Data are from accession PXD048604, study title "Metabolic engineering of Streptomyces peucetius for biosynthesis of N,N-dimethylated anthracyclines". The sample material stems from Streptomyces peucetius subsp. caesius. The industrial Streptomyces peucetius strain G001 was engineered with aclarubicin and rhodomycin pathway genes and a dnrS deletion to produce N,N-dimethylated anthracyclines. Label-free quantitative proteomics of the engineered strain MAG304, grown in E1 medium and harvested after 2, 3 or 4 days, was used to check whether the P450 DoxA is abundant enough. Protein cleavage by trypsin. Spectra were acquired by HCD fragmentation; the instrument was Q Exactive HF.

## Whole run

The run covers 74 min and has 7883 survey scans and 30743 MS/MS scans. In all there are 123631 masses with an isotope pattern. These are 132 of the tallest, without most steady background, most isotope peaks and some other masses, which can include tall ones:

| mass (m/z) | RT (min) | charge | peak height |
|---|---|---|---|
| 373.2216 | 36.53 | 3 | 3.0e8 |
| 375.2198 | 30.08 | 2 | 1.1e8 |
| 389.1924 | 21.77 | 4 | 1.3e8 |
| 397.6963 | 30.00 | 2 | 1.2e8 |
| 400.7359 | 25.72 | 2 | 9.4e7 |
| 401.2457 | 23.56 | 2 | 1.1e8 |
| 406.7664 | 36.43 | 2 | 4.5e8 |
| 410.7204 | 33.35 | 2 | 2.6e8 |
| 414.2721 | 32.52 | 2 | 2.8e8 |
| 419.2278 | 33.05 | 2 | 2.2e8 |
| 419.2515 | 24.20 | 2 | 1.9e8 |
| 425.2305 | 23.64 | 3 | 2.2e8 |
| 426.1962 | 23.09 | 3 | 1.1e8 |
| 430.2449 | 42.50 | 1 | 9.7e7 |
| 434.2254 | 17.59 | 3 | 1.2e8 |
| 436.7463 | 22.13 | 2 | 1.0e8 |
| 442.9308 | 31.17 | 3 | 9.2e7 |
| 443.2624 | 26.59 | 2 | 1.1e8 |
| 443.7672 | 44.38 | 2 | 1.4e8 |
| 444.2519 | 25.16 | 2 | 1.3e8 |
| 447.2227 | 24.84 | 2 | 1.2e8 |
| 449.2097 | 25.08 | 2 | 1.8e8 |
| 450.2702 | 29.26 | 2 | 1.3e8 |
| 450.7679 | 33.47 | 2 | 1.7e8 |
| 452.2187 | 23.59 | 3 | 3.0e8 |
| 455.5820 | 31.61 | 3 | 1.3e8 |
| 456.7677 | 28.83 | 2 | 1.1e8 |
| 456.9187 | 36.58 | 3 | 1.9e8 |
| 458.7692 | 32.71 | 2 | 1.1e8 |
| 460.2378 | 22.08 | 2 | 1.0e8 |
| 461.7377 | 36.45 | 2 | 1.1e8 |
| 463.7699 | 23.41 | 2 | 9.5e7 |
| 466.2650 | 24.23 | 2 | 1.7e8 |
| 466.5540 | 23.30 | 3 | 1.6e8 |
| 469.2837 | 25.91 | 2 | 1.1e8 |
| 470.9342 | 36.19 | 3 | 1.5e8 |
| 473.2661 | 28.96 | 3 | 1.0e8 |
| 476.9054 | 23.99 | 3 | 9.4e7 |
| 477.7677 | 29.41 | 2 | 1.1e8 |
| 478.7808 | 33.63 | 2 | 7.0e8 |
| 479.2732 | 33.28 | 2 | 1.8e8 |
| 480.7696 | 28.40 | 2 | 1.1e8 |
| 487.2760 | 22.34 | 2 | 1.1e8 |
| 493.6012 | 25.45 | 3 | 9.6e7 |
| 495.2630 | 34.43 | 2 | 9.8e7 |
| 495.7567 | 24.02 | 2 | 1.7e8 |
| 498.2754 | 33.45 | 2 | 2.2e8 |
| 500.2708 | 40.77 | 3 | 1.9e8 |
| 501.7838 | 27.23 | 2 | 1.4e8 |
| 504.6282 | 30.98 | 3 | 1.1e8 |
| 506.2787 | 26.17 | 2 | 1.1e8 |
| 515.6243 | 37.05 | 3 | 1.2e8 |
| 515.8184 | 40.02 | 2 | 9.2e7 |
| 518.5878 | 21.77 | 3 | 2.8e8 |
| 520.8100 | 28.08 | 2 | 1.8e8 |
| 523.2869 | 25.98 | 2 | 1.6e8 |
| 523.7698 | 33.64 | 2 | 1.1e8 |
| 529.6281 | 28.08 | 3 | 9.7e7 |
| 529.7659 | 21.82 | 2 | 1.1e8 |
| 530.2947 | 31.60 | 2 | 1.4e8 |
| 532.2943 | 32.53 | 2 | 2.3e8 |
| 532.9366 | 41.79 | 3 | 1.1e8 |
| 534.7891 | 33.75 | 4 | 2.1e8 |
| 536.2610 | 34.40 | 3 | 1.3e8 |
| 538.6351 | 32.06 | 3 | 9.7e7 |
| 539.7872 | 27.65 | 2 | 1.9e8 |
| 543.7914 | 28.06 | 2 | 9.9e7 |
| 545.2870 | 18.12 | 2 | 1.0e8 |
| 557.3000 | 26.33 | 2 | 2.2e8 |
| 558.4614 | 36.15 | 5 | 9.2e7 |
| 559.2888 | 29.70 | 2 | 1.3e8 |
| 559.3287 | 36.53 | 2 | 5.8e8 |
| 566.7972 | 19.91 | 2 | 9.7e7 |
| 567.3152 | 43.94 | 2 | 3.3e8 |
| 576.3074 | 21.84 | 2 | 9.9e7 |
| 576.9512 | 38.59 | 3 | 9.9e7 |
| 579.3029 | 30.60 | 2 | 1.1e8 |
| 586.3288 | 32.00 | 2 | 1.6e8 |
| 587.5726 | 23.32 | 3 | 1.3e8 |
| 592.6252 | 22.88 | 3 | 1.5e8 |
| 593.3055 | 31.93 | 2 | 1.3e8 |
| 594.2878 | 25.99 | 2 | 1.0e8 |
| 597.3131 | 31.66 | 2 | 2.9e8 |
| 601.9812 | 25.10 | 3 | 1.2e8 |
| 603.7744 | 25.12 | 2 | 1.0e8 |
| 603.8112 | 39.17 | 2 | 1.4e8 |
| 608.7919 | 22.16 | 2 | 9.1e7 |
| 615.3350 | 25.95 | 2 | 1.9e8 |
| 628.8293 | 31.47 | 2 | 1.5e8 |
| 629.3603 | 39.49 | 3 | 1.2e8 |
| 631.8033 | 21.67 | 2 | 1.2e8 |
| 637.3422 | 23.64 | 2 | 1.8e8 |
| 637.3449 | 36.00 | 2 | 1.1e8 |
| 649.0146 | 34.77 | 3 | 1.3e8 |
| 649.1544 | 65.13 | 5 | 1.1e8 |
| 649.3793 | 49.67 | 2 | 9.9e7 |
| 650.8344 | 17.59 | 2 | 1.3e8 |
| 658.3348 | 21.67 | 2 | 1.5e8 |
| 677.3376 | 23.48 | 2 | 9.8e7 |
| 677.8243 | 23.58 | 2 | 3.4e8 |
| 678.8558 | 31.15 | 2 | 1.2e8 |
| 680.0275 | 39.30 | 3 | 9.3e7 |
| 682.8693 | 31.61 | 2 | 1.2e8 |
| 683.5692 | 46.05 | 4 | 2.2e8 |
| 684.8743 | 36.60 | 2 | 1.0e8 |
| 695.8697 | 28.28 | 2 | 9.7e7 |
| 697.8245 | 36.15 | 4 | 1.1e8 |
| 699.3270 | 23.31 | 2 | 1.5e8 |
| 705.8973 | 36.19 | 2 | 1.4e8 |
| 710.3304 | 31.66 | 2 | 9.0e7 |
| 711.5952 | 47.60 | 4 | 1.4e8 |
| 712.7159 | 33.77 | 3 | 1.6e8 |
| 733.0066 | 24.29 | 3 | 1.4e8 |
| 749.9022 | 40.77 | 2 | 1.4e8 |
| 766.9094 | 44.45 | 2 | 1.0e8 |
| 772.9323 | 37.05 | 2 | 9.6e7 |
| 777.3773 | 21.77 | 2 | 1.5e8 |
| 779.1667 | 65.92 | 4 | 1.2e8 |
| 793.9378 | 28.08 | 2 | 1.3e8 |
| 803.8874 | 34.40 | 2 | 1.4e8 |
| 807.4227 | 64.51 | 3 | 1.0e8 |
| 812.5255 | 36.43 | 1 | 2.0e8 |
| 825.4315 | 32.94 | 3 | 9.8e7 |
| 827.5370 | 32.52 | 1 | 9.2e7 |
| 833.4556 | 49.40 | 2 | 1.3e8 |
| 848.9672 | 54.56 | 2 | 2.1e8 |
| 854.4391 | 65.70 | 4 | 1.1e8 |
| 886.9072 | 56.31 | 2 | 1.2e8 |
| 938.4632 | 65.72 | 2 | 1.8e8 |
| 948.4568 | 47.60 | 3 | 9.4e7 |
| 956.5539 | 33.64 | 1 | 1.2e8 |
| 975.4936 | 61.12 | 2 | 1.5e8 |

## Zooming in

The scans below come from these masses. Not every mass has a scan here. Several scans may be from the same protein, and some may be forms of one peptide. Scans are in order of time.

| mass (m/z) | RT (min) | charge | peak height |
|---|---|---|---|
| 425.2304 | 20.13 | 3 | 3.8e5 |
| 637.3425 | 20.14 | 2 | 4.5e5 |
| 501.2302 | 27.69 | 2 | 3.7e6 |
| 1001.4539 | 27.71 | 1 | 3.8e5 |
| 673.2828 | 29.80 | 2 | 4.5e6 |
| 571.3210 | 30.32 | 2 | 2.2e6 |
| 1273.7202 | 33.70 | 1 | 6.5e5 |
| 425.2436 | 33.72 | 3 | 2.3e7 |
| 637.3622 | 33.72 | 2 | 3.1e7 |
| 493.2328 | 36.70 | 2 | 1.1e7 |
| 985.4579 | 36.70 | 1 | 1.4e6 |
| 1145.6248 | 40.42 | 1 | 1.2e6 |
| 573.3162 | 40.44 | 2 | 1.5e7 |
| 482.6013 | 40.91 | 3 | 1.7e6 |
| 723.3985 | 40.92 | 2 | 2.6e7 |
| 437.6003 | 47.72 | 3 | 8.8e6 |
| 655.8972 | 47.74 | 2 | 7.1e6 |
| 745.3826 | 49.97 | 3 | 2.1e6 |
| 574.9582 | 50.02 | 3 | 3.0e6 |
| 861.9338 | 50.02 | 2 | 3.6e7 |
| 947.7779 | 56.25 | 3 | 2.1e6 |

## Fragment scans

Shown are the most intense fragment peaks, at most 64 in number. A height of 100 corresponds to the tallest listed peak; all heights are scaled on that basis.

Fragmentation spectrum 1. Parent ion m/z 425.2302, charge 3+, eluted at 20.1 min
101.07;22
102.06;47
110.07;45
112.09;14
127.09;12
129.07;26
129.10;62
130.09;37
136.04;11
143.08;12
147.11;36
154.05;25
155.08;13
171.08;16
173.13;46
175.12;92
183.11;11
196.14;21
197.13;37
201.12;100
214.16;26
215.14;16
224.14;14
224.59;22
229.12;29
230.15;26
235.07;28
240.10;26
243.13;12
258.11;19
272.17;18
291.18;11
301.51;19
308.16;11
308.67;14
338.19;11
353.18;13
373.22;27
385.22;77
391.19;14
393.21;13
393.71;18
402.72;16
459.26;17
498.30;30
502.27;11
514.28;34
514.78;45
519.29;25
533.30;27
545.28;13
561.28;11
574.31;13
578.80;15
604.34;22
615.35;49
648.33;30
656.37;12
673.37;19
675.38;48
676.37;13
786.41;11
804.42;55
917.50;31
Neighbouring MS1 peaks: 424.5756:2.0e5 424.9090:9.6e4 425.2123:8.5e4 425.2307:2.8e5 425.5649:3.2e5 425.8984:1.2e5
Candidates:
#1 VEQLEAARTEK	99%
Peaks accounted for: 101.07 (Q immonium), 102.06 (E immonium), 112.09 (R-NH3 immonium), 129.10 (y1-H2O), 130.09 (y1-NH3), 147.11 (y1), 201.12 (a2), 229.12 (b2), 338.19 (y6++), 393.71 (y7-H2O++), 402.72 (y7++), 459.26 (y8++), 514.28 (y9-H2O++), 514.78 (y9-NH3++), 533.30 (y4), 578.80 (y10-H2O++), 604.34 (y5), 675.38 (y6), 786.41 (y7-H2O), 804.42 (y7), 917.50 (y8)

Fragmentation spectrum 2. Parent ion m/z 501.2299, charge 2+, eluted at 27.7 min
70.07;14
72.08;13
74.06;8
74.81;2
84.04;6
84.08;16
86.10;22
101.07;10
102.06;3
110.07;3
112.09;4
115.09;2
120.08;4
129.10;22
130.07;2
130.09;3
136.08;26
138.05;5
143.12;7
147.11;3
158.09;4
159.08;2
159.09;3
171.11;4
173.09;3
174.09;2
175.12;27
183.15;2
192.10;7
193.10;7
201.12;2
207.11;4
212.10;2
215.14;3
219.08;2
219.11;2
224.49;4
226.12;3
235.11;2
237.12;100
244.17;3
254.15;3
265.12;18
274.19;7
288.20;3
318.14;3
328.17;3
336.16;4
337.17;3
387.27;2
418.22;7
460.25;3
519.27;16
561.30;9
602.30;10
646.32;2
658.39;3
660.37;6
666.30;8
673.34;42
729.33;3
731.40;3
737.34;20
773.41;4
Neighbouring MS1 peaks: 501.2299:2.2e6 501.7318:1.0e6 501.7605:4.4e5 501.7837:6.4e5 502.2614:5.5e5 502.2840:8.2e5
Candidates:
#1 TYAM[Oxidation]TGWR	99%
Peaks accounted for: 74.06 (a1), 112.09 (R-NH3 immonium), 136.08 (Y immonium), 158.09 (y1-NH3), 159.08 (internal TG), 159.09 (W immonium), 175.12 (y1), 207.11 (internal YA-CO), 219.08 (internal AM[Oxidation]), 235.11 (internal YA), 237.12 (a2), 265.12 (b2), 318.14 (b3-H2O), 336.16 (b3), 418.22 (y3), 519.27 (y4), 666.30 (y5), 673.34 (y6-CH4SO), 737.34 (y6)

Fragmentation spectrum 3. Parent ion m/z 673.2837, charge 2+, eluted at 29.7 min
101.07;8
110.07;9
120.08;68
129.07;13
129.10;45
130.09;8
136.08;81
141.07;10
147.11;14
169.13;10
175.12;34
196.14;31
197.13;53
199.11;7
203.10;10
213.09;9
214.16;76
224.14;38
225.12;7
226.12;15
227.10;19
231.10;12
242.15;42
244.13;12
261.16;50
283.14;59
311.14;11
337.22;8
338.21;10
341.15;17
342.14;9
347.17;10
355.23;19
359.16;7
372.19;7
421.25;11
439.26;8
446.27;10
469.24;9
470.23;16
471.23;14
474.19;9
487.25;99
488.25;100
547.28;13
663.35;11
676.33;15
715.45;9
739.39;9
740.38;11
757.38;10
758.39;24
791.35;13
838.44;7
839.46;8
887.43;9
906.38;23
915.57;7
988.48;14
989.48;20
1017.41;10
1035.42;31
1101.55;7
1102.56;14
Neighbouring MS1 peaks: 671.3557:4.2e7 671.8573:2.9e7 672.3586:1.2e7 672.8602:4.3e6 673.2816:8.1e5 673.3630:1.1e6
Candidates:
#1 FYEDDESIGDR	99%
Peaks accounted for: 120.08 (F immonium), 136.08 (Y immonium), 175.12 (y1), 283.14 (a2), 311.14 (b2), 347.17 (y3), 547.28 (y5), 676.33 (y6), 791.35 (y7), 906.38 (y8), 1017.41 (y9-H2O), 1035.42 (y9)

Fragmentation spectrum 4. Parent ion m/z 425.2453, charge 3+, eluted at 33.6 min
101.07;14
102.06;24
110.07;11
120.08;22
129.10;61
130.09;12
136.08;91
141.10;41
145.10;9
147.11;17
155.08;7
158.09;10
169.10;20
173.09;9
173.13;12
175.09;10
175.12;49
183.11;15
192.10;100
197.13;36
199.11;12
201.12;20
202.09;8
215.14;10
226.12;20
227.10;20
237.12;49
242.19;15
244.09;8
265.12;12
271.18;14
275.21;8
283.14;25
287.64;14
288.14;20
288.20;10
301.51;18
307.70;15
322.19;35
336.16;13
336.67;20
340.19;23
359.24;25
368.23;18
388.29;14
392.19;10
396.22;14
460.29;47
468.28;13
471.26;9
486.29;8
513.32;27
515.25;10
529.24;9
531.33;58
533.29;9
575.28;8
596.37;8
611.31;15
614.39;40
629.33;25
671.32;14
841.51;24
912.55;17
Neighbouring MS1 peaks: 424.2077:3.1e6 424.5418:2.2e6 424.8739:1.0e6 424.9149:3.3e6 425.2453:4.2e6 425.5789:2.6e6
Candidates:
#1 YTPAGGLPELKK	99%
Peaks accounted for: 102.06 (E immonium), 129.10 (y1-H2O), 130.09 (y1-NH3), 136.08 (Y immonium), 147.11 (y1), 226.12 (internal PAG), 237.12 (a2), 265.12 (b2), 275.21 (y2), 283.14 (internal PAGG), 307.70 (y5++), 340.19 (internal LPE), 388.29 (y3), 396.22 (internal PAGGL), 468.28 (internal PELK), 529.24 (b6-H2O), 596.37 (y5-H2O), 614.39 (y5), 841.51 (y8), 912.55 (y9)

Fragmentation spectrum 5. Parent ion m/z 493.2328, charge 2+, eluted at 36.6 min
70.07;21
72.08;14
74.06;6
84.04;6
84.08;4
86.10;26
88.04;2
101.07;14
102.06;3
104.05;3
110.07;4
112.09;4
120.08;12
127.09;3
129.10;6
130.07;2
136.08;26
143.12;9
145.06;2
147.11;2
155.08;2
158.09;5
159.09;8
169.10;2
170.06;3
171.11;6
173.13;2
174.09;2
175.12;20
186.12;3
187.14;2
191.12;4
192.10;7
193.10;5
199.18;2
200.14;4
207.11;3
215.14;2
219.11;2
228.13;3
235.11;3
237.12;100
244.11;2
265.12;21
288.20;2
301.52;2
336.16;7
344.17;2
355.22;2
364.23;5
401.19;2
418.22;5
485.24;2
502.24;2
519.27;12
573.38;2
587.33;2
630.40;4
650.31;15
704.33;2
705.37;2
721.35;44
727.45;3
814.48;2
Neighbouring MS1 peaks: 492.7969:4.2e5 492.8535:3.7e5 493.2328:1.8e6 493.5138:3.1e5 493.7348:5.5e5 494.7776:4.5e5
Compared with scan 2, the neutral mass is about 15.99 Da lighter. The peaks in common include that scan's b2, b3, y1, y3 and y4. Shifted by that mass: that scan's y5 to 650.31, y6 to 721.35.
Candidates:
#1 TYAMTGWR	99%
Peaks accounted for: 74.06 (a1), 104.05 (M immonium), 112.09 (R-NH3 immonium), 136.08 (Y immonium), 158.09 (y1-NH3), 159.09 (W immonium), 175.12 (y1), 207.11 (internal YA-CO), 235.11 (internal YA), 237.12 (a2), 244.11 (internal GW), 265.12 (b2), 336.16 (b3), 344.17 (y2-NH3), 401.19 (y3-NH3), 418.22 (y3), 502.24 (y4-NH3), 519.27 (y4), 650.31 (y5), 721.35 (y6)

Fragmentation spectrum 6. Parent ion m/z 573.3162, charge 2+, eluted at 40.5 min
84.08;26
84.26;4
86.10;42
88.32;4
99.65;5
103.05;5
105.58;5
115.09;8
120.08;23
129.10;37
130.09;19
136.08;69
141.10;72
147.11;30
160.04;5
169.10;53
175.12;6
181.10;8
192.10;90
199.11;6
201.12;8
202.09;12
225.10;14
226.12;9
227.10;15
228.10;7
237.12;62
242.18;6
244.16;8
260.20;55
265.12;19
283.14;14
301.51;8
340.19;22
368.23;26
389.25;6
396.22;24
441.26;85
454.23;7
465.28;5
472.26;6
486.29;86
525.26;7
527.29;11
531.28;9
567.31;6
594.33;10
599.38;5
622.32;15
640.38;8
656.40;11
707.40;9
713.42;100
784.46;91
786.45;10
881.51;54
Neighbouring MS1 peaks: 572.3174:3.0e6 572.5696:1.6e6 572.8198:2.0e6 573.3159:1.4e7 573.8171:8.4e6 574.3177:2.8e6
Relative to scan 4, this peptide measures about 128.10 Da lighter. Shared peaks include scan 4's b2 and y1. Moved by the same mass: that scan's y3 to 260.20 (y2 here), y5 to 486.29 (y4 here), y8 to 713.42 (y7 here), y9 to 784.46 (y8 here).
Candidates:
#1 YTPAGGLPELK	99%
Peaks accounted for: 84.08 (K-NH3 immonium), 86.10 (L/I immonium), 129.10 (y1-H2O), 130.09 (y1-NH3), 136.08 (Y immonium), 141.10 (internal PA-CO), 147.11 (y1), 169.10 (internal PA), 181.10 (internal TP-H2O), 199.11 (internal TP), 226.12 (internal PAG), 227.10 (internal PE), 237.12 (a2), 242.18 (y2-H2O), 260.20 (y2), 265.12 (b2), 283.14 (internal PAGG), 340.19 (internal LPE), 389.25 (y3), 396.22 (internal PAGGL), 441.26 (y9++), 486.29 (y4), 599.38 (y5), 656.40 (y6), 713.42 (y7), 784.46 (y8), 881.51 (y9)

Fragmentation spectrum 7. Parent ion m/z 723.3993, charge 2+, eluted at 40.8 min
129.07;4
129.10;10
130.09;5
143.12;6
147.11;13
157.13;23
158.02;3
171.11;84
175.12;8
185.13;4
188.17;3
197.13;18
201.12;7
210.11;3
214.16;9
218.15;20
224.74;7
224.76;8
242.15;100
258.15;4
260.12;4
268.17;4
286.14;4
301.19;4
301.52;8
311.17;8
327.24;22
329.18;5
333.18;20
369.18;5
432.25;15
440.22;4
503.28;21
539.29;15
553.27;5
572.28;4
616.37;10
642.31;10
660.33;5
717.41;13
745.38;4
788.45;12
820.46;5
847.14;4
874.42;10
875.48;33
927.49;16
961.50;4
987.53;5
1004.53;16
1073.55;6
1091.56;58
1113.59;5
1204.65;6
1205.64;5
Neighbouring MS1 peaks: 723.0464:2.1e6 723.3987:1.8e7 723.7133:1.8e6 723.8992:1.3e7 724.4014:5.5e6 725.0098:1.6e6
Candidates:
#1 IGAISESATLAVDAK	99%
Peaks accounted for: 129.07 (internal GA), 129.10 (y1-H2O), 130.09 (y1-NH3), 143.12 (a2), 147.11 (y1), 157.13 (internal AI-CO), 171.11 (b2), 185.13 (internal AI), 201.12 (y2-NH3), 214.16 (a3), 218.15 (y2), 242.15 (b3), 260.12 (internal SAT), 286.14 (internal AVD), 329.18 (internal GAIS), 333.18 (y3), 432.25 (y4), 503.28 (y5), 616.37 (y6), 717.41 (y7), 788.45 (y8), 875.48 (y9), 1004.53 (y10), 1073.55 (y11-H2O), 1091.56 (y11), 1204.65 (y12)

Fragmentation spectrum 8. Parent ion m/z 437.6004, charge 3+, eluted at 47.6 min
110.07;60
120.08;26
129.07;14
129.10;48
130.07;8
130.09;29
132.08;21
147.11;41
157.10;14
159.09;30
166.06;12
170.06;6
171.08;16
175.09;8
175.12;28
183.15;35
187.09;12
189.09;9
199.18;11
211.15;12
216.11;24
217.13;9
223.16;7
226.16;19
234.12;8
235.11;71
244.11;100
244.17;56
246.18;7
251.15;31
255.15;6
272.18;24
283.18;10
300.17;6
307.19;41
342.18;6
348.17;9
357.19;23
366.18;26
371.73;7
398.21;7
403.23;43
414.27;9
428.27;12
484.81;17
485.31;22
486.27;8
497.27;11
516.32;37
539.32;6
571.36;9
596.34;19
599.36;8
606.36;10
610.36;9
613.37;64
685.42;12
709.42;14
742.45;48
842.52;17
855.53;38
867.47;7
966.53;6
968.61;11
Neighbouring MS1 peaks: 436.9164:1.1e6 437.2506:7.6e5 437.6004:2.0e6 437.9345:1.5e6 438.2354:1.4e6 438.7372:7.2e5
Candidates:
#1 VGWIIGPKDVVK	99%
Peaks accounted for: 129.10 (a2), 130.09 (y1-NH3), 147.11 (y1), 157.10 (b2), 159.09 (W immonium), 246.18 (y2), 283.18 (internal GPK), 357.19 (internal GWI), 371.73 (y7++), 398.21 (internal GPKD), 428.27 (y8++), 484.81 (y9++), 539.32 (internal PKDVV), 606.36 (y11++), 685.42 (y6), 742.45 (y7), 855.53 (y8), 966.53 (b9), 968.61 (y9)

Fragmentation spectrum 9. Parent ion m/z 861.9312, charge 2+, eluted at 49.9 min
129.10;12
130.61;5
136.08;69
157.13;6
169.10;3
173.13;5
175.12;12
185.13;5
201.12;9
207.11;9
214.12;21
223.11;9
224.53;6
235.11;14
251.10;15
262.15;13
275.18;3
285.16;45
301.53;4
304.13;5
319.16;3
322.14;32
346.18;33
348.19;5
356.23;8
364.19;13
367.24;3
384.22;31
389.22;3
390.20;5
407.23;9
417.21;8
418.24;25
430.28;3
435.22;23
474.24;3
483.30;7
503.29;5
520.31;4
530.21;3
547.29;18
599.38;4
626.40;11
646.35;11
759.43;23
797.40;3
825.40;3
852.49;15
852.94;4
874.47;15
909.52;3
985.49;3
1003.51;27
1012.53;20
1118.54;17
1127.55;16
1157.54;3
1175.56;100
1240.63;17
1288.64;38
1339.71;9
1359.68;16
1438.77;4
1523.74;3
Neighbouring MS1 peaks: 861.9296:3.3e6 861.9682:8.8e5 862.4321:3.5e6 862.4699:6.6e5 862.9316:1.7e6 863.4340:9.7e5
Candidates:
#1 LSYALGDEDLVEGVSR	99%
Peaks accounted for: 136.08 (Y immonium), 157.13 (internal AL-CO), 173.13 (a2), 175.12 (y1), 185.13 (internal AL), 201.12 (b2), 207.11 (internal YA-CO), 223.11 (internal SY-CO), 235.11 (internal YA), 251.10 (internal SY), 262.15 (y2), 304.13 (internal SYA-H2O), 322.14 (internal SYA), 346.18 (b3-H2O), 348.19 (internal YAL), 364.19 (b3), 407.23 (a4), 417.21 (b4-H2O), 418.24 (y4), 435.22 (b4), 547.29 (y5), 646.35 (y6), 759.43 (y7), 852.94 (precursor-H2O++), 874.47 (y8), 985.49 (y9-H2O), 1003.51 (y9), 1118.54 (y10), 1157.54 (y11-H2O), 1175.56 (y11), 1288.64 (y12), 1359.68 (y13)

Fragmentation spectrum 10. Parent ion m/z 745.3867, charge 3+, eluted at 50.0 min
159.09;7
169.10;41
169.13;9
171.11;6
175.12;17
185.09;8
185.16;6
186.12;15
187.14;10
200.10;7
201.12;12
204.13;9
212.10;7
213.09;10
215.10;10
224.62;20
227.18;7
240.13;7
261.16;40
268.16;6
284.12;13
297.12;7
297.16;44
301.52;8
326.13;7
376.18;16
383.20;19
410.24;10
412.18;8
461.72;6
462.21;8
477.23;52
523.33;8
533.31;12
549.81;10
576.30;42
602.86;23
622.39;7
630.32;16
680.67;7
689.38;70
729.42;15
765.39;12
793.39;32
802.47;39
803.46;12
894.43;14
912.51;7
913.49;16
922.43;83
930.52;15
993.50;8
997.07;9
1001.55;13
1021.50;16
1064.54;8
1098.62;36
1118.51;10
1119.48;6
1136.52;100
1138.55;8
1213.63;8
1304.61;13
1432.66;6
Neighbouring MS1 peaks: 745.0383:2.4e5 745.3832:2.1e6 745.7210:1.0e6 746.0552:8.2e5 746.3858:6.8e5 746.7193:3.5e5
Candidates:
#1 TLRDSGYEVDPAQILVTN[Deamidated]GGK	99%
Peaks accounted for: 169.10 (internal PA), 185.09 (internal DP-CO), 186.12 (b3++), 187.14 (a2), 200.10 (internal AQ), 201.12 (internal VT), 204.13 (y2), 213.09 (internal DP), 215.10 (internal VD), 227.18 (internal IL), 261.16 (y3), 284.12 (internal DPA), 297.16 (internal PAQ), 376.18 (y4), 410.24 (internal PAQI), 412.18 (internal DPAQ), 461.72 (b8++), 477.23 (y5), 549.81 (y11++), 576.30 (y6), 622.39 (internal PAQILV), 630.32 (b6), 689.38 (y7), 765.39 (a7), 793.39 (b7), 802.47 (y8), 894.43 (a8), 912.51 (y9-H2O), 913.49 (y9-NH3), 922.43 (b8), 930.52 (y9), 993.50 (a9), 1001.55 (y10), 1021.50 (b9), 1098.62 (y11), 1118.51 (b10-H2O), 1119.48 (b10-NH3), 1136.52 (b10), 1213.63 (y12), 1304.61 (b12), 1432.66 (b13)

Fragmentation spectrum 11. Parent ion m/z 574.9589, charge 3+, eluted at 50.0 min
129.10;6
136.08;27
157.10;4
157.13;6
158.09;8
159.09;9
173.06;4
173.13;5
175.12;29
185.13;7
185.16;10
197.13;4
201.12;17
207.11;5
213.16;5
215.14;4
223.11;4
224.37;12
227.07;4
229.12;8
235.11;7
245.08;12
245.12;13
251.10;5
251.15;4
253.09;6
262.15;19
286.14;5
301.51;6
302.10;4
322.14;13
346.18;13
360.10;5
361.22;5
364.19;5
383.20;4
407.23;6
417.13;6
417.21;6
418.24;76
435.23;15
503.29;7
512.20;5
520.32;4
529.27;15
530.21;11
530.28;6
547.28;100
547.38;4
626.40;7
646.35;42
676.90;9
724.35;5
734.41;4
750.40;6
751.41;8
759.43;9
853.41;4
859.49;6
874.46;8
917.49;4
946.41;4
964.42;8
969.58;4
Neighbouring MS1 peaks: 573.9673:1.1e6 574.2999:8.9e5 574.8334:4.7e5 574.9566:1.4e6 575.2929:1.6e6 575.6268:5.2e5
Same neutral mass as scan 9, at another charge and at about the same time. Recurring here: that scan's b4, y1, y2, y4, y5, y6, y7 and y8.
Candidates:
#1 LSYALGDEDLVEGVSR	99%
Peaks accounted for: 129.10 (internal GV-CO), 136.08 (Y immonium), 157.10 (internal GV), 157.13 (internal AL-CO), 158.09 (y1-NH3), 173.06 (internal GD), 173.13 (a2), 175.12 (y1), 185.13 (internal AL), 185.16 (internal LV-CO), 201.12 (b2), 207.11 (internal YA-CO), 213.16 (internal LV), 223.11 (internal SY-CO), 227.07 (internal DE-H2O), 229.12 (internal DL), 235.11 (internal YA), 245.08 (internal DE), 245.12 (y2-NH3), 251.10 (internal SY), 262.15 (y2), 286.14 (internal LGD), 302.10 (internal GDE), 322.14 (internal SYA), 346.18 (b3-H2O), 360.10 (internal DED), 361.22 (y3), 364.19 (b3), 407.23 (a4), 417.13 (internal GDED), 417.21 (b4-H2O), 418.24 (y4), 435.23 (b4), 529.27 (y5-H2O), 547.28 (y5), 646.35 (y6), 759.43 (y7), 874.46 (y8), 946.41 (b9-H2O), 964.42 (b9)

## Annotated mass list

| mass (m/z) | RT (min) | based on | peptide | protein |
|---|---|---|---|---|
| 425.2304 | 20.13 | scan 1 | VEQLEAARTEK | Aminotransferase (A0ABY6IA23) |
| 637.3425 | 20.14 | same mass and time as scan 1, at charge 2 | VEQLEAARTEK | Aminotransferase (A0ABY6IA23) |
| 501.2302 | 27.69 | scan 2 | TYAM[Oxidation]TGWR | Aminotransferase (A0ABY6IA23) |
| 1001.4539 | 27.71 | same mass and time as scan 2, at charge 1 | TYAM[Oxidation]TGWR | Aminotransferase (A0ABY6IA23) |
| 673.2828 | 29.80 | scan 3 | FYEDDESIGDR | - |
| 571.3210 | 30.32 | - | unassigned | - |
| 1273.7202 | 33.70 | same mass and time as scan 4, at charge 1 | YTPAGGLPELKK | Aminotransferase (A0ABY6IA23) |
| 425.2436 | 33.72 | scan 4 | YTPAGGLPELKK | Aminotransferase (A0ABY6IA23) |
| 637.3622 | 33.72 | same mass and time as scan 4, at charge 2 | YTPAGGLPELKK | Aminotransferase (A0ABY6IA23) |
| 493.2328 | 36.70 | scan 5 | TYAMTGWR | Aminotransferase (A0ABY6IA23) |
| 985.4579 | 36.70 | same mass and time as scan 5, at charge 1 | TYAMTGWR | Aminotransferase (A0ABY6IA23) |
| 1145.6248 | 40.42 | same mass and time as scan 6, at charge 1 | YTPAGGLPELK | Aminotransferase (A0ABY6IA23) |
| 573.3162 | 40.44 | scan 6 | YTPAGGLPELK | Aminotransferase (A0ABY6IA23) |
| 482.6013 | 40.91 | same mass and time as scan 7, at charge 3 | IGAISESATLAVDAK | Aminotransferase (A0ABY6IA23) |
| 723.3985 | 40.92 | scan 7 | IGAISESATLAVDAK | Aminotransferase (A0ABY6IA23) |
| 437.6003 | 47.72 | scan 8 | VGWIIGPKDVVK | Aminotransferase (A0ABY6IA23) |
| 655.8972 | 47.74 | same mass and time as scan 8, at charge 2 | VGWIIGPKDVVK | Aminotransferase (A0ABY6IA23) |
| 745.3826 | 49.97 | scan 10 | TLRDSGYEVDPAQILVTN[Deamidated]GGK | Aminotransferase (A0ABY6IA23) |
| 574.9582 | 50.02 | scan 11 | LSYALGDEDLVEGVSR | Aminotransferase (A0ABY6IA23) |
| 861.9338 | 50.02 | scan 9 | LSYALGDEDLVEGVSR | Aminotransferase (A0ABY6IA23) |
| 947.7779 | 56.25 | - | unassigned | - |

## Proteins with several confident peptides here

- Scans 1, 2, 4, 5, 6, 7, 8, 9, 10 and 11: 8 peptides of Aminotransferase (OGH68_21660, A0ABY6IA23). These scans cover residues 16-30, 73-84, 90-110, 163-173, 248-267 and 383-398 of its 408 residues.